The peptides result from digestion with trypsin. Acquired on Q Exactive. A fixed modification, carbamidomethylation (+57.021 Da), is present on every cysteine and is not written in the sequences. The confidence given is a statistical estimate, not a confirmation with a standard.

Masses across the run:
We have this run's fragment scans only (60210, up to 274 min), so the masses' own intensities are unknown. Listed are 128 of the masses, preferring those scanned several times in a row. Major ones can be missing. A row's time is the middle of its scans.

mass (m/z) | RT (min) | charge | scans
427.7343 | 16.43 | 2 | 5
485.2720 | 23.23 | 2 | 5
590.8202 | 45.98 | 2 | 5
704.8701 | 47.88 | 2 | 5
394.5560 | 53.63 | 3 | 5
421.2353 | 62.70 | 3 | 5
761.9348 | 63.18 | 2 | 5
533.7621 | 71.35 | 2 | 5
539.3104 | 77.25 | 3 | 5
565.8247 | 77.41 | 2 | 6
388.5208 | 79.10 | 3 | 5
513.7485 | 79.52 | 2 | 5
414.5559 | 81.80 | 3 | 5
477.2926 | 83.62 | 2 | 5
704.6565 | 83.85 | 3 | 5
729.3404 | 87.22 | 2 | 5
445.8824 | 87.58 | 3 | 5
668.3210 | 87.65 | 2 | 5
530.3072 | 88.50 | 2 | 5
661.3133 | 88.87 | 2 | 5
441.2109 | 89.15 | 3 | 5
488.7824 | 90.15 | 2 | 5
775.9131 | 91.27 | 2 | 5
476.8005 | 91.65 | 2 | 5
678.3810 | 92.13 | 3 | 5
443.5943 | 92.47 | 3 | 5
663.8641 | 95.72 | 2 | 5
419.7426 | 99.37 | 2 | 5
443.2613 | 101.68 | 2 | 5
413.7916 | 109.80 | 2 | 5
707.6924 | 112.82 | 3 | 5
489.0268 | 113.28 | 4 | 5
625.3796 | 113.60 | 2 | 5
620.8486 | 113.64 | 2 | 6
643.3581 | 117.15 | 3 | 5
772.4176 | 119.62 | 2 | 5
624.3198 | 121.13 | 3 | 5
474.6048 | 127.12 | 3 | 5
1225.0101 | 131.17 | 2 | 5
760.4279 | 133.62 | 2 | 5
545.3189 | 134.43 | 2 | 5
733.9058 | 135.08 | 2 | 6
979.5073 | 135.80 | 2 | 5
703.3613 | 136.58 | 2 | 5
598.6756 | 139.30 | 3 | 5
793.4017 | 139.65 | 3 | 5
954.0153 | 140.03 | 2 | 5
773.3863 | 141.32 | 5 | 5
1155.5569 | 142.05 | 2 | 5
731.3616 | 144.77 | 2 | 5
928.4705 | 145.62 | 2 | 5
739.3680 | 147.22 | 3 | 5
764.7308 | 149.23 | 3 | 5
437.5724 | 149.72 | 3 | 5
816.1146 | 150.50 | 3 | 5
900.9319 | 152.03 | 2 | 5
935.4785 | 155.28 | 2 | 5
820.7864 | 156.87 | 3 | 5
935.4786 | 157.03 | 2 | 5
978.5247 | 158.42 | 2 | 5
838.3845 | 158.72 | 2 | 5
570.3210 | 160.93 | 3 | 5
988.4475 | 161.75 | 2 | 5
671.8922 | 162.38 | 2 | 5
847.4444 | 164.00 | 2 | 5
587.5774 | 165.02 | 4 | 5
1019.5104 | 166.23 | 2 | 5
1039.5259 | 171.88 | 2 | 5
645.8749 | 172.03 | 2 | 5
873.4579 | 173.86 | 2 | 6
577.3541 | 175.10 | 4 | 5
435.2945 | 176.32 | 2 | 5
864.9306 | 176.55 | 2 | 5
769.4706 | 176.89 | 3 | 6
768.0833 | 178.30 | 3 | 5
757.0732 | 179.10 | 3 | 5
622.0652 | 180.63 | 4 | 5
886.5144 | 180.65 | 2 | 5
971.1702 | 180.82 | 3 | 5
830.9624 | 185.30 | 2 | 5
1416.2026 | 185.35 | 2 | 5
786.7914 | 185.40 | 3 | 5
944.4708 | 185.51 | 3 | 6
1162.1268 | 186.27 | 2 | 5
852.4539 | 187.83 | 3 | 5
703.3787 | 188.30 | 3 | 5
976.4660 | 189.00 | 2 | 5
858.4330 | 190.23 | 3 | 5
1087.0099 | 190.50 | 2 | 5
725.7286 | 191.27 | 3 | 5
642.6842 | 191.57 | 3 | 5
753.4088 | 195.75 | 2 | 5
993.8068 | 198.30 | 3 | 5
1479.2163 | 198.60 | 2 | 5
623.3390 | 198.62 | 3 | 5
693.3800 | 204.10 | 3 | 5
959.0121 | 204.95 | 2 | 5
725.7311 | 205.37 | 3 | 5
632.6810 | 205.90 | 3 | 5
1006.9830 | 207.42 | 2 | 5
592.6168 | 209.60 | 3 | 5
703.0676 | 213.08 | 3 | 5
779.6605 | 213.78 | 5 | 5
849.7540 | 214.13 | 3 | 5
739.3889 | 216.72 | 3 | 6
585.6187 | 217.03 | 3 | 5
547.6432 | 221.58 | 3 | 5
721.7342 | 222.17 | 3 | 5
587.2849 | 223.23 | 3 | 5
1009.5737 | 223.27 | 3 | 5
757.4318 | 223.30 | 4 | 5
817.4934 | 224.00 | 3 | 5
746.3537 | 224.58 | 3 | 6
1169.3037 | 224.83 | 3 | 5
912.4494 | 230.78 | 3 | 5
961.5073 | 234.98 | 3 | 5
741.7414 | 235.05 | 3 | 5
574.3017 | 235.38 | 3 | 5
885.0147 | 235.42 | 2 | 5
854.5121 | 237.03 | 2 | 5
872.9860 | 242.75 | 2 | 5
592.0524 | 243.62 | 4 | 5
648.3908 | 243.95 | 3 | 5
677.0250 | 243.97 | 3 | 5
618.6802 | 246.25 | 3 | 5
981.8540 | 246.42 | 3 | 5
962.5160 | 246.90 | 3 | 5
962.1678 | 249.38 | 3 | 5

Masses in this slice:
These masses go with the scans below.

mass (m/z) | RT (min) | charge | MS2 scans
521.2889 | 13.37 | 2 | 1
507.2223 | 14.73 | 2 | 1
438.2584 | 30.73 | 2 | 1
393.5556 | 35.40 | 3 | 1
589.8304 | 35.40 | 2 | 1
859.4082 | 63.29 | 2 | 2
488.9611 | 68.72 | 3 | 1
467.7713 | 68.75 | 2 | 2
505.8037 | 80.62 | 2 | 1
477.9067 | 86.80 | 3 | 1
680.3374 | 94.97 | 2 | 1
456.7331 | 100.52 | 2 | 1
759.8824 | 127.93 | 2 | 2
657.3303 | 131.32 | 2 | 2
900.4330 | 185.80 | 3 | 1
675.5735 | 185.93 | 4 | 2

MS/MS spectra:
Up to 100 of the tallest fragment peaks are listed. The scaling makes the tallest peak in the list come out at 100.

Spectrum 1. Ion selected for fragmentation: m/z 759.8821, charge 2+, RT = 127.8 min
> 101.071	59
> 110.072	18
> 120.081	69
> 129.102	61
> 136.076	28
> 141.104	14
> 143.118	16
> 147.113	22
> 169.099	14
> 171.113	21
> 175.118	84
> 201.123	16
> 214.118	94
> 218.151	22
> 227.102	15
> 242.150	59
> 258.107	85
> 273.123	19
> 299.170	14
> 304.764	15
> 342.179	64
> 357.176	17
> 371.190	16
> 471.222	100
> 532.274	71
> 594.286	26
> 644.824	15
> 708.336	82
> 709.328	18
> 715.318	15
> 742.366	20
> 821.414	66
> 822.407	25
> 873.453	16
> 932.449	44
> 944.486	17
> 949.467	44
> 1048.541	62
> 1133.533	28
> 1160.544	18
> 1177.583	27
Leading candidate: [Carbamyl]-GLQEVQINDNFAK
How sure: 85%
Close rivals: another sequence or form (prob. 15%)
Identified fragments: 147.11 y(1) | 218.15 y(2) | 594.29 y(5) | 708.34 y(6) | 821.41 y(7) | 949.47 y(8) | 1048.54 y(9) | 1177.58 y(10) | 214.12 b(2) | 342.18 b(3) | 471.22 b(4) | 129.10 y(1)-H2O | 201.12 y(2)-NH3 | 932.45 y(8)-NH3 | 1160.54 y(10)-NH3 | 644.82 y(11)-NH3++ | 242.15 int. LQ | 258.11 int. QE | 357.18 int. QEV | 371.19 int. LQE | 101.07 Q immonium | 120.08 F immonium

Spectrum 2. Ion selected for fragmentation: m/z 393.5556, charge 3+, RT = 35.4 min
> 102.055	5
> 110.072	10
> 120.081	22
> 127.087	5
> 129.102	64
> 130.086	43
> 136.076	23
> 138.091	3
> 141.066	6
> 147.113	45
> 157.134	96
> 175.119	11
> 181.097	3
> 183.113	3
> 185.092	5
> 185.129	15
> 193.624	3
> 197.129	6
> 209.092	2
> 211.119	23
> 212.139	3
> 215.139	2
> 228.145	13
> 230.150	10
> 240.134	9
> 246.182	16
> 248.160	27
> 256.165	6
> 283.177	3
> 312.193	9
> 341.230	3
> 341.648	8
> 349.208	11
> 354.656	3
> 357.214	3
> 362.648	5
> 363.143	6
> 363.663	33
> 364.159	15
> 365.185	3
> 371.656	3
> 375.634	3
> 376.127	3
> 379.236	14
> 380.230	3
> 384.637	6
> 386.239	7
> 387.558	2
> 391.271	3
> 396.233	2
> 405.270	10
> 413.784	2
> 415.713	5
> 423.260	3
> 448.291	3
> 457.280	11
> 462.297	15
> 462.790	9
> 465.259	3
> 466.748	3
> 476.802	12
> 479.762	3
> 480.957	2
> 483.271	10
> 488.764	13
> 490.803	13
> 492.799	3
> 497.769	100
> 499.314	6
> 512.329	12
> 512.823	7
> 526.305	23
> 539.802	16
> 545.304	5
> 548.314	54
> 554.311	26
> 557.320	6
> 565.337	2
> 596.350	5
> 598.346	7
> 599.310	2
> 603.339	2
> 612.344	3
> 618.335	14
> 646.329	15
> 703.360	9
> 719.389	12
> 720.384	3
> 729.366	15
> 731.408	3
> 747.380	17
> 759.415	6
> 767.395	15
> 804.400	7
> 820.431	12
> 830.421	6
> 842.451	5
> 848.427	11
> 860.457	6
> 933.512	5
Leading candidate: ALARPASYTTK
How sure: 99%
Close rivals: n/a
Identified fragments: 147.11 y(1) | 248.16 y(2) | 349.21 y(3) | 767.40 y(7) | 497.77 y(9)++ | 554.31 y(10)++ | 185.13 b(2) | 256.17 b(3) | 129.10 y(1)-H2O | 130.09 y(1)-NH3 | 230.15 y(2)-H2O | 488.76 y(9)-H2O++ | 545.30 y(10)-H2O++ | 157.13 a(2) | 341.23 int. LAR | 396.23 int. ARPA | 136.08 Y immonium

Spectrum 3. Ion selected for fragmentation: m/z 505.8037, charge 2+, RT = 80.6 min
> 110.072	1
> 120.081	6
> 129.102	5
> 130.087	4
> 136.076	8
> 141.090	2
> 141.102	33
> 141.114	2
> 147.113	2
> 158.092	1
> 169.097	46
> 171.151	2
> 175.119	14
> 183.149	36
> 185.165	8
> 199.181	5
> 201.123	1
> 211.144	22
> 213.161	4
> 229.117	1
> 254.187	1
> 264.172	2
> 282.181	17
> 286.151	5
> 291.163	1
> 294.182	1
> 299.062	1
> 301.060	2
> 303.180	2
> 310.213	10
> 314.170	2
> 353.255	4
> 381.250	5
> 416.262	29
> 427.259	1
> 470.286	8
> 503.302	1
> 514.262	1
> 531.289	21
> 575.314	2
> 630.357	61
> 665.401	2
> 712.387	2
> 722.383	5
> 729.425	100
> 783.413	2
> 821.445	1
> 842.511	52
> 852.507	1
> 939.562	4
Leading candidate: APIVVDLQR
How sure: 99%
Close rivals: n/a
Identified fragments: 175.12 y(1) | 303.18 y(2) | 416.26 y(3) | 531.29 y(4) | 630.36 y(5) | 729.43 y(6) | 842.51 y(7) | 939.56 y(8) | 470.29 y(8)++ | 169.10 b(2) | 282.18 b(3) | 381.25 b(4) | 158.09 y(1)-NH3 | 286.15 y(2)-NH3 | 514.26 y(4)-NH3 | 264.17 b(3)-H2O | 141.10 a(2) | 254.19 a(3) | 353.26 a(4) | 183.15 int. PI-CO | 185.17 int. IV-CO | 201.12 int. DL-CO | 211.14 int. PI | 213.16 int. IV | 229.12 int. DL | 310.21 int. PIV | 314.17 int. VVD

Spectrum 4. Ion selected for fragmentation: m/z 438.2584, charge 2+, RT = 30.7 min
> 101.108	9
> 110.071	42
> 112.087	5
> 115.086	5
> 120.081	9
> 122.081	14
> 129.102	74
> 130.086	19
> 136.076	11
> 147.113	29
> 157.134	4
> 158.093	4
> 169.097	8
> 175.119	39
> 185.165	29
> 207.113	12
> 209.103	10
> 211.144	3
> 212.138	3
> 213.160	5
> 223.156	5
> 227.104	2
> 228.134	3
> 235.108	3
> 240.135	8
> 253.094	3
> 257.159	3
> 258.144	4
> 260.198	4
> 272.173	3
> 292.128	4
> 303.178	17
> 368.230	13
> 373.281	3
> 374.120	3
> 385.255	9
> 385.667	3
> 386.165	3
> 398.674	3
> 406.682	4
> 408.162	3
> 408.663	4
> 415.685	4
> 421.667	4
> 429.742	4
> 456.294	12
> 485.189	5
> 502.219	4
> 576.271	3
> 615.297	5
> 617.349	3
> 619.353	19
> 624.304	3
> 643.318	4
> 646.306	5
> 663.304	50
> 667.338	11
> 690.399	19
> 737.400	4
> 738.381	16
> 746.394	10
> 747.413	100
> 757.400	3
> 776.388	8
Leading candidate: KGAYAPLR
How sure: 99%
Close rivals: n/a
Identified fragments: 175.12 y(1) | 385.26 y(3) | 456.29 y(4) | 619.35 y(5) | 690.40 y(6) | 747.41 y(7) | 257.16 b(3) | 158.09 y(1)-NH3 | 368.23 y(3)-NH3 | 169.10 b(2)-NH3 | 240.14 b(3)-NH3 | 101.11 a(1) | 429.74 prec-NH3++ | 292.13 int. GAY | 112.09 R-NH3 immonium | 136.08 Y immonium

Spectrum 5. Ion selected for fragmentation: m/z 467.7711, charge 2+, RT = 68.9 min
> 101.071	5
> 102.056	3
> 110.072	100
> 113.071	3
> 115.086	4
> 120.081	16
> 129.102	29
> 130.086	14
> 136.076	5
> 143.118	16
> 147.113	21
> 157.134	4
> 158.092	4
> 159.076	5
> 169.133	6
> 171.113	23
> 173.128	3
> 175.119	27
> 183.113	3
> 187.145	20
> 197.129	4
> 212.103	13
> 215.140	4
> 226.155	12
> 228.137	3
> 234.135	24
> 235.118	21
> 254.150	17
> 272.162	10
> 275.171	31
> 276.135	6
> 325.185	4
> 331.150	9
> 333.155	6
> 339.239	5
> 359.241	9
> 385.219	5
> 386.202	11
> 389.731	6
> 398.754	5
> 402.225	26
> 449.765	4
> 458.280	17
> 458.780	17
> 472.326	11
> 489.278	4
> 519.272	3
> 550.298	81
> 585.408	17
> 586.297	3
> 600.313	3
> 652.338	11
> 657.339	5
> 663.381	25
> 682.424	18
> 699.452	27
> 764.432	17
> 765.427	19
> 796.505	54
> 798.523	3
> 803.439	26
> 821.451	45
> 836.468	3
Leading candidate: LGTIFQGAK
How sure: 99%
Close rivals: n/a
Identified fragments: 147.11 y(1) | 275.17 y(3) | 550.30 y(5) | 663.38 y(6) | 764.43 y(7) | 821.45 y(8) | 171.11 b(2) | 272.16 b(3) | 129.10 y(1)-H2O | 130.09 y(1)-NH3 | 385.22 y(4)-H2O | 386.20 y(4)-NH3 | 803.44 y(8)-H2O | 402.23 y(8)-H2O++ | 254.15 b(3)-H2O | 143.12 a(2) | 333.16 int. FQG | 101.07 Q immonium | 120.08 F immonium

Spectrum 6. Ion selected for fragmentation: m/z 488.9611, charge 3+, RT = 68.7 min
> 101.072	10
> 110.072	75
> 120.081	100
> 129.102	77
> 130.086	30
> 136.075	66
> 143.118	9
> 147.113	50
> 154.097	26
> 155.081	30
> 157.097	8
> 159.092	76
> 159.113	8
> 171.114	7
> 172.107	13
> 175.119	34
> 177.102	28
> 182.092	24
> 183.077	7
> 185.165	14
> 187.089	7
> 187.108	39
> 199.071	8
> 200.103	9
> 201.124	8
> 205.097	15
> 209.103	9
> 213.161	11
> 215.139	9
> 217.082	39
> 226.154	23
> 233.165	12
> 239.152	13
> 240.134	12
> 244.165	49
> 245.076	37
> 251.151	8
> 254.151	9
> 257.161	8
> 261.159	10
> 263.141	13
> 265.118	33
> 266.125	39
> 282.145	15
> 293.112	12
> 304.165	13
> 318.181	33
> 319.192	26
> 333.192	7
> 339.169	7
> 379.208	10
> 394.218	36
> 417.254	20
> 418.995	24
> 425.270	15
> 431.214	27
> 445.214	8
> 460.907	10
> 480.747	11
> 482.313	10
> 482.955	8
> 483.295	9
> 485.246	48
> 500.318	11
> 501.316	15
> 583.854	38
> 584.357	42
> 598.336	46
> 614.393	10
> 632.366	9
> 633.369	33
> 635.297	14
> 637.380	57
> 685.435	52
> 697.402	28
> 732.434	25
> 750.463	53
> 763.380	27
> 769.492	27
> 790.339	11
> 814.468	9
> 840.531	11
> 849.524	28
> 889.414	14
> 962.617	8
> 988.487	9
Leading candidate: QAVGFLVIHQKPK
How sure: 99%
Close rivals: n/a
Identified fragments: 147.11 y(1) | 244.17 y(2) | 500.32 y(4) | 637.38 y(5) | 319.19 y(5)++ | 750.46 y(6) | 849.52 y(7) | 425.27 y(7)++ | 962.62 y(8) | 583.85 y(10)++ | 200.10 b(2) | 129.10 y(1)-H2O | 130.09 y(1)-NH3 | 226.15 y(2)-H2O | 483.30 y(4)-NH3 | 182.09 b(2)-H2O | 183.08 b(2)-NH3 | 282.15 b(3)-NH3 | 339.17 b(4)-NH3 | 485.25 b(5)-H2O | 598.34 b(6)-H2O | 697.40 b(7)-H2O | 101.07 a(1) | 172.11 a(2) | 482.96 prec-H2O+++ | 304.17 int. VGF | 318.18 int. GFL | 379.21 int. IHQ | 394.22 int. HQK | 110.07 H immonium | 120.08 F immonium | 584.36 y(10)++ M+1

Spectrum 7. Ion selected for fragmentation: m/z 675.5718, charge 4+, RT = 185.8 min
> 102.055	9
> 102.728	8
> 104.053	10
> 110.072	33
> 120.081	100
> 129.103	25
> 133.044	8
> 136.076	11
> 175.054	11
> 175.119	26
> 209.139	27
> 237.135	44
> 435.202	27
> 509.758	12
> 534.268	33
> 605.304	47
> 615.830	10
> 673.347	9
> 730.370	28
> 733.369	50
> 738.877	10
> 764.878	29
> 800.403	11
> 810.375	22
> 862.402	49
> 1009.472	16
Leading candidate: HVIDTMALHVLDGGCAFEQAVMER
How sure: 99%
Close rivals: n/a
Identified fragments: 175.12 y(1) | 435.20 y(3) | 534.27 y(4) | 605.30 y(5) | 733.37 y(6) | 862.40 y(7) | 1009.47 y(8) | 237.14 b(2) | 509.76 b(9)++ | 615.83 b(11)++ | 673.35 b(12)++ | 730.37 b(14)++ | 810.38 b(15)++ | 209.14 a(2) | 102.06 E immonium | 104.05 M immonium | 110.07 H immonium | 120.08 F immonium | 133.04 C(cam) immonium

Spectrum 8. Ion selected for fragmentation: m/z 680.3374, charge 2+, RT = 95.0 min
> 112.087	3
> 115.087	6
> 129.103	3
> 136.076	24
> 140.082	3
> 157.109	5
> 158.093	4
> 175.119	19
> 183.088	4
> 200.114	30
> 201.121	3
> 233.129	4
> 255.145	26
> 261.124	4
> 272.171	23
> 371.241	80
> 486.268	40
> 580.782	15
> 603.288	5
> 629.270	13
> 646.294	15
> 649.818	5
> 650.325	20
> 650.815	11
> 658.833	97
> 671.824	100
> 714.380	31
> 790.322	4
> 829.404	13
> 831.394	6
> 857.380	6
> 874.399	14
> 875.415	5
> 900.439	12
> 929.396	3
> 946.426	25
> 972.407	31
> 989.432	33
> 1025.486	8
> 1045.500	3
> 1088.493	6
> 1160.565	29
Leading candidate: unknown

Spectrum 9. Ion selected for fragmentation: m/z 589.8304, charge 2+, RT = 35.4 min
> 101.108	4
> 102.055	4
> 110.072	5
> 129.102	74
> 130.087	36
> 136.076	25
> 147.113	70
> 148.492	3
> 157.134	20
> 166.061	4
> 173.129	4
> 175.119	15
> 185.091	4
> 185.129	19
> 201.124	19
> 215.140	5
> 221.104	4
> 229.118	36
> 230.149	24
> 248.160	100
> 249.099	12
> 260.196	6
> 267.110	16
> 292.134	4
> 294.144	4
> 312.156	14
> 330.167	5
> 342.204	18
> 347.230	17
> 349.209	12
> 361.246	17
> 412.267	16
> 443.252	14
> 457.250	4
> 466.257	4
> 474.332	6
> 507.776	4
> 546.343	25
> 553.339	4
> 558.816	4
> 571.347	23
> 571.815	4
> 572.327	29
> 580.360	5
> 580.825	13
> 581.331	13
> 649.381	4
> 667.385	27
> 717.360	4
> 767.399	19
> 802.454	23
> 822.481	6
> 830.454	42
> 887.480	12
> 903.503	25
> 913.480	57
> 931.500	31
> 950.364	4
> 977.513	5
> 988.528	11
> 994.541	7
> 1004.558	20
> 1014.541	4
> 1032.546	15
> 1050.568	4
Same neutral mass as scan 2, at another charge and at about the same time. Shared peaks include that scan's b(2), y(1), y(2), y(3) and y(7).
Leading candidate: ALARPASYTTK
How sure: 99%
Close rivals: n/a
Identified fragments: 147.11 y(1) | 248.16 y(2) | 349.21 y(3) | 767.40 y(7) | 994.54 y(9) | 185.13 b(2) | 412.27 b(4) | 580.36 b(6) | 667.39 b(7) | 830.45 b(8) | 931.50 b(9) | 466.26 b(9)++ | 1032.55 b(10) | 129.10 y(1)-H2O | 130.09 y(1)-NH3 | 230.15 y(2)-H2O | 977.51 y(9)-NH3 | 649.38 b(7)-H2O | 913.48 b(9)-H2O | 457.25 b(9)-H2O++ | 1014.54 b(10)-H2O | 507.78 b(10)-H2O++ | 157.13 a(2) | 802.45 a(8) | 903.50 a(9) | 1004.56 a(10) | 580.83 prec-H2O++ | 101.11 K immonium | 136.08 Y immonium | 581.33 prec-H2O++ M+1

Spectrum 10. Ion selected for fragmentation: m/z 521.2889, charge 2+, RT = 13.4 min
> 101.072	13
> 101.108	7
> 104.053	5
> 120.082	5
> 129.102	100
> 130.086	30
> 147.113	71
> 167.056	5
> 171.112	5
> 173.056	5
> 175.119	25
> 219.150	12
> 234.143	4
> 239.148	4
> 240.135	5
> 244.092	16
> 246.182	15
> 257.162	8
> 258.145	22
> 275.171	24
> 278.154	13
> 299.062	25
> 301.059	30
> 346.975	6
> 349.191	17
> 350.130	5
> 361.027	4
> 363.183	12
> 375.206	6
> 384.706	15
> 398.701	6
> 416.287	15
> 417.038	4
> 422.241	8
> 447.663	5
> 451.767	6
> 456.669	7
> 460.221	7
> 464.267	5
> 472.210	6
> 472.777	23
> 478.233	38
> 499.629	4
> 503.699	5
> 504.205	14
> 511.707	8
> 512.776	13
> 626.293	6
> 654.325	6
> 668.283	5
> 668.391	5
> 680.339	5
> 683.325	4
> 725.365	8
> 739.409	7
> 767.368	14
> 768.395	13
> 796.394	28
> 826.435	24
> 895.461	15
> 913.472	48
Leading candidate: KSSAHDGLVK
How sure: 99%
Close rivals: n/a
Identified fragments: 147.11 y(1) | 246.18 y(2) | 416.29 y(4) | 739.41 y(7) | 826.44 y(8) | 913.47 y(9) | 626.29 b(6) | 796.39 b(8) | 398.70 b(8)++ | 895.46 b(9) | 129.10 y(1)-H2O | 130.09 y(1)-NH3 | 101.11 a(1) | 275.17 a(3) | 768.40 a(8) | 512.78 prec-NH3++

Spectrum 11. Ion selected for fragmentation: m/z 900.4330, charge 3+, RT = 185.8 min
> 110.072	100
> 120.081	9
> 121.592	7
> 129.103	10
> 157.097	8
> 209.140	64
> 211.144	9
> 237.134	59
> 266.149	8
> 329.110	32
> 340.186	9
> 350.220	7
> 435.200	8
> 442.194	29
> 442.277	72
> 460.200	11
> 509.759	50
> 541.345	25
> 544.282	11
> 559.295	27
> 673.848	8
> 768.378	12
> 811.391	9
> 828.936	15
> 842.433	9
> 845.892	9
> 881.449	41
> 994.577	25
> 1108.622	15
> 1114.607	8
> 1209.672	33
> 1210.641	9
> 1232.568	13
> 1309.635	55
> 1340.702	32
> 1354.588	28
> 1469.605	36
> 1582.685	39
The same neutral mass as scan 7, in a different charge state and at about the same time. Shared peaks include scan 7's b(2), b(9)++ and y(3).
Leading candidate: HVIDTMALHVLDGGCAFEQAVMER
How sure: 90%
Close rivals: n/a
Identified fragments: 435.20 y(3) | 1354.59 y(12) | 1469.61 y(13) | 1582.69 y(14) | 237.13 b(2) | 350.22 b(3) | 768.38 b(7) | 881.45 b(8) | 509.76 b(9)++ | 559.30 b(10)++ | 845.89 b(16)++ | 209.14 a(2) | 110.07 H immonium | 120.08 F immonium

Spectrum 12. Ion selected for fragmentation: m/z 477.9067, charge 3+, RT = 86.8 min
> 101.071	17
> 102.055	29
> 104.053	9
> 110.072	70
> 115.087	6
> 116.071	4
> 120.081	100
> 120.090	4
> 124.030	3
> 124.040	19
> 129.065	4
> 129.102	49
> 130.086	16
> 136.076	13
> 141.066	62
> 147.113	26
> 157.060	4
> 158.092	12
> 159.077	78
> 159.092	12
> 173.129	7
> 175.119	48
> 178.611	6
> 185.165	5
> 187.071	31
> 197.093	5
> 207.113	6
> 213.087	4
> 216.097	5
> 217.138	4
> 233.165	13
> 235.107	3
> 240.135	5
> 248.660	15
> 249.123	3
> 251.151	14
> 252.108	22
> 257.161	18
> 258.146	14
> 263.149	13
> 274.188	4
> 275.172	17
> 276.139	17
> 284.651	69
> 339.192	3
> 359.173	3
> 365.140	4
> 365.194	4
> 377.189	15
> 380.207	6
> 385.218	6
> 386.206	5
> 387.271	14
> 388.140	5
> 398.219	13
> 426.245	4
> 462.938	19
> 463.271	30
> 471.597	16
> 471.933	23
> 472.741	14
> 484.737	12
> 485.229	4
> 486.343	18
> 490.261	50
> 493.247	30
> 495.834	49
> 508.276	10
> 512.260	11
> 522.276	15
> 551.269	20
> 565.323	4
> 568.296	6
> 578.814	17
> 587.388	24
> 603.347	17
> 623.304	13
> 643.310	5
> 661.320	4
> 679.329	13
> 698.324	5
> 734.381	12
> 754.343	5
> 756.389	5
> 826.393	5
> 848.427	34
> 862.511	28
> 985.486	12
Leading candidate: GEFLHNMLSQQK
How sure: 99%
Close rivals: n/a
Identified fragments: 147.11 y(1) | 275.17 y(2) | 490.26 y(4) | 603.35 y(5) | 734.38 y(6) | 848.43 y(7) | 985.49 y(8) | 493.25 y(8)++ | 187.07 b(2) | 698.32 b(6) | 129.10 y(1)-H2O | 130.09 y(1)-NH3 | 257.16 y(2)-H2O | 258.15 y(2)-NH3 | 385.22 y(3)-H2O | 386.21 y(3)-NH3 | 484.74 y(8)-NH3++ | 679.33 y(11)-NH3++ | 159.08 a(2) | 359.17 int. NML | 365.19 int. LHN | 398.22 int. FLH | 512.26 int. FLHN | 101.07 Q immonium | 102.06 E immonium | 104.05 M immonium | 110.07 H immonium | 120.08 F immonium

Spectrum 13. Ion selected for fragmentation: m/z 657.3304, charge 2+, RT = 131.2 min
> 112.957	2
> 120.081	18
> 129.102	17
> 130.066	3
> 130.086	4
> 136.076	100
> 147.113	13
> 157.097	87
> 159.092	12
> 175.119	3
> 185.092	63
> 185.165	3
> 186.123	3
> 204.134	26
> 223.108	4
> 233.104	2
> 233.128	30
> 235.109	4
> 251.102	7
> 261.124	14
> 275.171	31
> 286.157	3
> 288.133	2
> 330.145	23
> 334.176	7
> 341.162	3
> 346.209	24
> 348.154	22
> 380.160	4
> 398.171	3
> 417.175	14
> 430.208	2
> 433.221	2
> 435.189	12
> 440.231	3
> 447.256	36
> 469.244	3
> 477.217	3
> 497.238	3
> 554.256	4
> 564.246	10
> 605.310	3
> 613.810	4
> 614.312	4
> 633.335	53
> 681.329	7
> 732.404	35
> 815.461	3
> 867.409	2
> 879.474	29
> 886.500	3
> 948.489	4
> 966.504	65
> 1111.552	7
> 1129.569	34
Leading candidate: SPYSFVWTAAGK
How sure: 99%
Close rivals: n/a
Identified fragments: 147.11 y(1) | 204.13 y(2) | 275.17 y(3) | 346.21 y(4) | 447.26 y(5) | 633.34 y(6) | 732.40 y(7) | 879.47 y(8) | 966.50 y(9) | 1129.57 y(10) | 613.81 y(11)++ | 185.09 b(2) | 348.15 b(3) | 435.19 b(4) | 681.33 b(6) | 867.41 b(7) | 129.10 y(1)-H2O | 130.09 y(1)-NH3 | 186.12 y(2)-H2O | 948.49 y(9)-H2O | 1111.55 y(10)-H2O | 330.15 b(3)-H2O | 417.18 b(4)-H2O | 564.25 b(5)-H2O | 157.10 a(2) | 223.11 int. YS-CO | 233.13 int. PY-CO | 235.11 int. SF | 251.10 int. YS | 261.12 int. PY | 286.16 int. VW | 288.13 int. WT | 334.18 int. SFV | 380.16 int. YSF-H2O | 398.17 int. YSF | 430.21 int. WTAA | 433.22 int. FVW | 497.24 int. YSFV | 120.08 F immonium | 136.08 Y immonium | 159.09 W immonium | 614.31 y(11)++ M+1

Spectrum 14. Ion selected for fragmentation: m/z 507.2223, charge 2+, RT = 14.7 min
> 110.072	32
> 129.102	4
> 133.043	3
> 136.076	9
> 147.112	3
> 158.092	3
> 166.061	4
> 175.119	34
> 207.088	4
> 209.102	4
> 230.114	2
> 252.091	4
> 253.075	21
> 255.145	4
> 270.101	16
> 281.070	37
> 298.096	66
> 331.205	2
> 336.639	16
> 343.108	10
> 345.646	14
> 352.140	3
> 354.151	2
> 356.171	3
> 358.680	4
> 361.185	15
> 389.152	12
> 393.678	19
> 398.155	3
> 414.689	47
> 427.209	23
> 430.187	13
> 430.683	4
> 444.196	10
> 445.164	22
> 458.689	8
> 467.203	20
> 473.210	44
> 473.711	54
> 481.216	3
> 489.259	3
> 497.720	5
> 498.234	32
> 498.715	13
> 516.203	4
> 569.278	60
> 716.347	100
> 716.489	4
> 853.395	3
Leading candidate: CHFAHGER
How sure: 99%
Close rivals: n/a
Identified fragments: 175.12 y(1) | 361.19 y(3) | 569.28 y(5) | 716.35 y(6) | 358.68 y(6)++ | 853.40 y(7) | 427.21 y(7)++ | 298.10 b(2) | 445.16 b(3) | 516.20 b(4) | 158.09 y(1)-NH3 | 481.22 y(4)-NH3 | 133.04 a(1) | 270.10 a(2) | 498.72 prec-NH3++ | 209.10 int. AH | 356.17 int. HFA | 110.07 H immonium

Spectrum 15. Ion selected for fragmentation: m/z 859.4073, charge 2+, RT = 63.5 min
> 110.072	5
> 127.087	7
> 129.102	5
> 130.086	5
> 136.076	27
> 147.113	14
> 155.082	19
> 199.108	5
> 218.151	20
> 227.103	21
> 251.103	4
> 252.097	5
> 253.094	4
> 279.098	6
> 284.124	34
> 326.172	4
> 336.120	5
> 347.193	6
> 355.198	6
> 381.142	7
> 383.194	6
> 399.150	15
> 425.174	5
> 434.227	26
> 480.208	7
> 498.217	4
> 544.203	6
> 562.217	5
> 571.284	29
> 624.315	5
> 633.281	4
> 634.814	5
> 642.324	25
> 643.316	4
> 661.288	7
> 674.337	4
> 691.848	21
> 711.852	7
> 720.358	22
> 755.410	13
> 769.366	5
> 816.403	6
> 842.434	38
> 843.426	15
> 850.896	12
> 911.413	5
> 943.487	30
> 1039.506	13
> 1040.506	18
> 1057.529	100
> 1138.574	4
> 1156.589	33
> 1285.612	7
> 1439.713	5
Leading candidate: YDGPEVNTSLAHSEAK
How sure: 99%
Close rivals: n/a
Identified fragments: 147.11 y(1) | 218.15 y(2) | 347.19 y(3) | 434.23 y(4) | 571.28 y(5) | 642.32 y(6) | 755.41 y(7) | 842.43 y(8) | 943.49 y(9) | 1057.53 y(10) | 1156.59 y(11) | 643.32 y(12)++ | 691.85 y(13)++ | 1439.71 y(14) | 720.36 y(14)++ | 279.10 b(2) | 336.12 b(3) | 562.22 b(5) | 661.29 b(6) | 129.10 y(1)-H2O | 130.09 y(1)-NH3 | 624.32 y(6)-H2O | 1039.51 y(10)-H2O | 1040.51 y(10)-NH3 | 1138.57 y(11)-H2O | 634.81 y(12)-NH3++ | 711.85 y(14)-NH3++ | 769.37 y(15)-NH3++ | 544.20 b(5)-H2O | 251.10 a(2) | 850.90 prec-NH3++ | 127.09 int. GP-CO | 155.08 int. GP | 199.11 int. PE-CO | 227.10 int. PE | 284.12 int. GPE | 326.17 int. PEV | 383.19 int. GPEV | 399.15 int. DGPE | 110.07 H immonium | 136.08 Y immonium

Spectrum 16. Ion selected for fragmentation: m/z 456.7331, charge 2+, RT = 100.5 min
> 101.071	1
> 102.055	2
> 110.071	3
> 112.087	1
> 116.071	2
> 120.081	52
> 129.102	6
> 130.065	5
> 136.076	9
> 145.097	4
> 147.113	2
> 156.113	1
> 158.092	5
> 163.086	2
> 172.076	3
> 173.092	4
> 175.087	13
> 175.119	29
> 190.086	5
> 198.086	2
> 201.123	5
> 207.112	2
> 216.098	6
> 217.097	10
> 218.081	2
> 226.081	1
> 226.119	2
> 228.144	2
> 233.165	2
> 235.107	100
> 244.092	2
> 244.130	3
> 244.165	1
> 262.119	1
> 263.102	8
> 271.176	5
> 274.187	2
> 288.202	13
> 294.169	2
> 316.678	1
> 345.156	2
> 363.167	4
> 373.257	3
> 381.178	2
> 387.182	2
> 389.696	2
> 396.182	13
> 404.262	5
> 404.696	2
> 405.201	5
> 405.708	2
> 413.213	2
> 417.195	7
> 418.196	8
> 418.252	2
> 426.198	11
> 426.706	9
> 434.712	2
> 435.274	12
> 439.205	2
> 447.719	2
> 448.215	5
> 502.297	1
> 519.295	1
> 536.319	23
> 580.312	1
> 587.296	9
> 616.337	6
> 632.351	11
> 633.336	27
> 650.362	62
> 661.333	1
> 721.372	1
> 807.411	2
Leading candidate: DFNTFIR
How sure: 50%
Close rivals: DFNTFLR (prob. 50%)
Identified fragments for the leading candidate: 175.12 y(1) | 288.20 y(2) | 435.27 y(3) | 536.32 y(4) | 650.36 y(5) | 263.10 b(2) | 158.09 y(1)-NH3 | 271.18 y(2)-NH3 | 519.30 y(4)-NH3 | 632.35 y(5)-H2O | 633.34 y(5)-NH3 | 316.68 y(5)-H2O++ | 235.11 a(2) | 448.22 prec-NH3++ | 198.09 int. NT-H2O | 216.10 int. NT | 262.12 int. FN | 345.16 int. FNT-H2O | 363.17 int. FNT | 112.09 R-NH3 immonium | 120.08 F immonium

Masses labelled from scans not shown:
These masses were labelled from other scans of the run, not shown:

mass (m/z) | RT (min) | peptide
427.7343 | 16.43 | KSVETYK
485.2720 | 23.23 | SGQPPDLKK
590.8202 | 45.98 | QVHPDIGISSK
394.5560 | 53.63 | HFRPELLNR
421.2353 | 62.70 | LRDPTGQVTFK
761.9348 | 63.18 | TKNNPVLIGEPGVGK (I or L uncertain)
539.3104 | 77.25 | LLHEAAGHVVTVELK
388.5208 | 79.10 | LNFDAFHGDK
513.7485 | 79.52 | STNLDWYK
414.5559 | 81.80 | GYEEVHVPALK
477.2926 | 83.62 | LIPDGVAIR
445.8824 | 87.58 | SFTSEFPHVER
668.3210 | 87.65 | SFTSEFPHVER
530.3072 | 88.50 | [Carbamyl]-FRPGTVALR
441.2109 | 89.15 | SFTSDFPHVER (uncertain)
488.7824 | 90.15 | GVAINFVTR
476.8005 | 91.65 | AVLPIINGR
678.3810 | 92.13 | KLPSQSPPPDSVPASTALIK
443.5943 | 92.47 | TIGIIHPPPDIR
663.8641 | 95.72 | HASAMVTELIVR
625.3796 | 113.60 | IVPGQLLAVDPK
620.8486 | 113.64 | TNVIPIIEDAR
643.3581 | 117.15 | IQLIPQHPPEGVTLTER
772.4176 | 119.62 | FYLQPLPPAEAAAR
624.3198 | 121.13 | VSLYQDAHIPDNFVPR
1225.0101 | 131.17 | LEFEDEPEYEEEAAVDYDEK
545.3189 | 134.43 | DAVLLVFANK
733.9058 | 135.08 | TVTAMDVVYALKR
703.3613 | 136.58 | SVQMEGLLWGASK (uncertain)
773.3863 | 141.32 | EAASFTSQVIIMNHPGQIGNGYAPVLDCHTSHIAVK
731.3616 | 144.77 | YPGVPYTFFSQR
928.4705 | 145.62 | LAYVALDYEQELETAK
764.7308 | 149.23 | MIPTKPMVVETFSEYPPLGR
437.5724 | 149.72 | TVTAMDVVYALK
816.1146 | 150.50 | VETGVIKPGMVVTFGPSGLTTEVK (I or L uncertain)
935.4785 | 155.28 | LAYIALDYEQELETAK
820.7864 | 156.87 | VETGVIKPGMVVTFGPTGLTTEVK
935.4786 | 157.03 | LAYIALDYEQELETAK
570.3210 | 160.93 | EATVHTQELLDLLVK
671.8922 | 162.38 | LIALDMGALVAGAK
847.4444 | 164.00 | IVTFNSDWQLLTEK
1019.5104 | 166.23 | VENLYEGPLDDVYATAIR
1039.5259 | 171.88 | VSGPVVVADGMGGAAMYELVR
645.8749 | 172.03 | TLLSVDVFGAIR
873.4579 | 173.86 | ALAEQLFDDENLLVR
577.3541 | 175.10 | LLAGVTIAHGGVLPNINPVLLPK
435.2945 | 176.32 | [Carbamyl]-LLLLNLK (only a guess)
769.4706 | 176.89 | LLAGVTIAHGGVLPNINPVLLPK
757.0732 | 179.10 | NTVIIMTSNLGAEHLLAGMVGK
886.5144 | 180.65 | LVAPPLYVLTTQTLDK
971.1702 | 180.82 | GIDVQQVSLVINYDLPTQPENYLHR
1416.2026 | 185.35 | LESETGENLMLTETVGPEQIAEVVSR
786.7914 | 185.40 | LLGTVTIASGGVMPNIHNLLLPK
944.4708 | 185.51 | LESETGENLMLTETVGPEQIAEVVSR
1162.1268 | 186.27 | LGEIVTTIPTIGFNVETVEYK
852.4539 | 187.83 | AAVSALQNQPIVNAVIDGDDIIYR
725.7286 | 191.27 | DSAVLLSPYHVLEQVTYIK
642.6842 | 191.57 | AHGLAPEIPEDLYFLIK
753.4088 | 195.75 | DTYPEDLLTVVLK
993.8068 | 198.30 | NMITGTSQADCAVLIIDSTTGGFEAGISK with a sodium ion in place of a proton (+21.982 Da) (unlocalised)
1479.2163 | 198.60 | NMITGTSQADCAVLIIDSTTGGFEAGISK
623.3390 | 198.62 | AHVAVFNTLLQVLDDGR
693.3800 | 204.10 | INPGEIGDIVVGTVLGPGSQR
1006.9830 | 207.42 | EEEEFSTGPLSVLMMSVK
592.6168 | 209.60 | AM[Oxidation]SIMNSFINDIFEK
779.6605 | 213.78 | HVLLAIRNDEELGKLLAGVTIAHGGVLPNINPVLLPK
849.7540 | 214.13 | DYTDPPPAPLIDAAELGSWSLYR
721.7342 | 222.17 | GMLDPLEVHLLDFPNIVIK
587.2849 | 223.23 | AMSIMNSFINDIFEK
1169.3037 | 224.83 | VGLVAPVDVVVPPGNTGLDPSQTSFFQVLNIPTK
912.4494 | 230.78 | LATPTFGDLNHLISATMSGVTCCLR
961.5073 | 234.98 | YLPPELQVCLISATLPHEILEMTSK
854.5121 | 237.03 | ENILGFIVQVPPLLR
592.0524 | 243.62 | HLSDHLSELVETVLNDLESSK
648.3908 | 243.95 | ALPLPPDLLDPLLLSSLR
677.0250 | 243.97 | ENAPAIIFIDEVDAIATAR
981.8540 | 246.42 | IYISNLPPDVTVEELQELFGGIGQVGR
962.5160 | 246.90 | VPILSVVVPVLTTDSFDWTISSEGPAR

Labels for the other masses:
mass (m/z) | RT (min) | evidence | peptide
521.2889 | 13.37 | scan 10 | KSSAHDGLVK
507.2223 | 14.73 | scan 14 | CHFAHGER
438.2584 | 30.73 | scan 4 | KGAYAPLR
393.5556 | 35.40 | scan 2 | ALARPASYTTK
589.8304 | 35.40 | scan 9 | ALARPASYTTK
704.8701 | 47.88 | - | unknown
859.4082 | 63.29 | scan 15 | YDGPEVNTSLAHSEAK
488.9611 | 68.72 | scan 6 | QAVGFLVIHQKPK
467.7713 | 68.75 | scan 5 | LGTIFQGAK
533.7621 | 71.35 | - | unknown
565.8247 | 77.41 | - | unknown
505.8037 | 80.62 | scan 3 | APIVVDLQR
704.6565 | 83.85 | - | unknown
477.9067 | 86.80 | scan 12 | GEFLHNMLSQQK
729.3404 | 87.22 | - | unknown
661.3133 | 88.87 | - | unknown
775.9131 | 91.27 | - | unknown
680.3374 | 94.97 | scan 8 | unknown
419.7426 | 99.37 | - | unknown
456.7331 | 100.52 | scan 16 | DFNTFIR (I or L uncertain)
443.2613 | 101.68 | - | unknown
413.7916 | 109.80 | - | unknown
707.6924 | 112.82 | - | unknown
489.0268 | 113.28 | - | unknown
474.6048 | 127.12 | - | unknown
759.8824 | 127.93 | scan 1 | [Carbamyl]-GLQEVQINDNFAK
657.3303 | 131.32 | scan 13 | SPYSFVWTAAGK
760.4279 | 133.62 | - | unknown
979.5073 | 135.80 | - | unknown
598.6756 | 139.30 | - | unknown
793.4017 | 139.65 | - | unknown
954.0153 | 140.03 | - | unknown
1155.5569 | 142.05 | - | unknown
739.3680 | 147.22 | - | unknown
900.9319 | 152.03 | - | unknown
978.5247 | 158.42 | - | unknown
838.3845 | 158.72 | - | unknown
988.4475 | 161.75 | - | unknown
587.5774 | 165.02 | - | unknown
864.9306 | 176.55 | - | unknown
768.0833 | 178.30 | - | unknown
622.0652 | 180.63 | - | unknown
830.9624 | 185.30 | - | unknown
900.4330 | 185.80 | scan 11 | HVIDTMALHVLDGGCAFEQAVMER
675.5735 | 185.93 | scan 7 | HVIDTMALHVLDGGCAFEQAVMER
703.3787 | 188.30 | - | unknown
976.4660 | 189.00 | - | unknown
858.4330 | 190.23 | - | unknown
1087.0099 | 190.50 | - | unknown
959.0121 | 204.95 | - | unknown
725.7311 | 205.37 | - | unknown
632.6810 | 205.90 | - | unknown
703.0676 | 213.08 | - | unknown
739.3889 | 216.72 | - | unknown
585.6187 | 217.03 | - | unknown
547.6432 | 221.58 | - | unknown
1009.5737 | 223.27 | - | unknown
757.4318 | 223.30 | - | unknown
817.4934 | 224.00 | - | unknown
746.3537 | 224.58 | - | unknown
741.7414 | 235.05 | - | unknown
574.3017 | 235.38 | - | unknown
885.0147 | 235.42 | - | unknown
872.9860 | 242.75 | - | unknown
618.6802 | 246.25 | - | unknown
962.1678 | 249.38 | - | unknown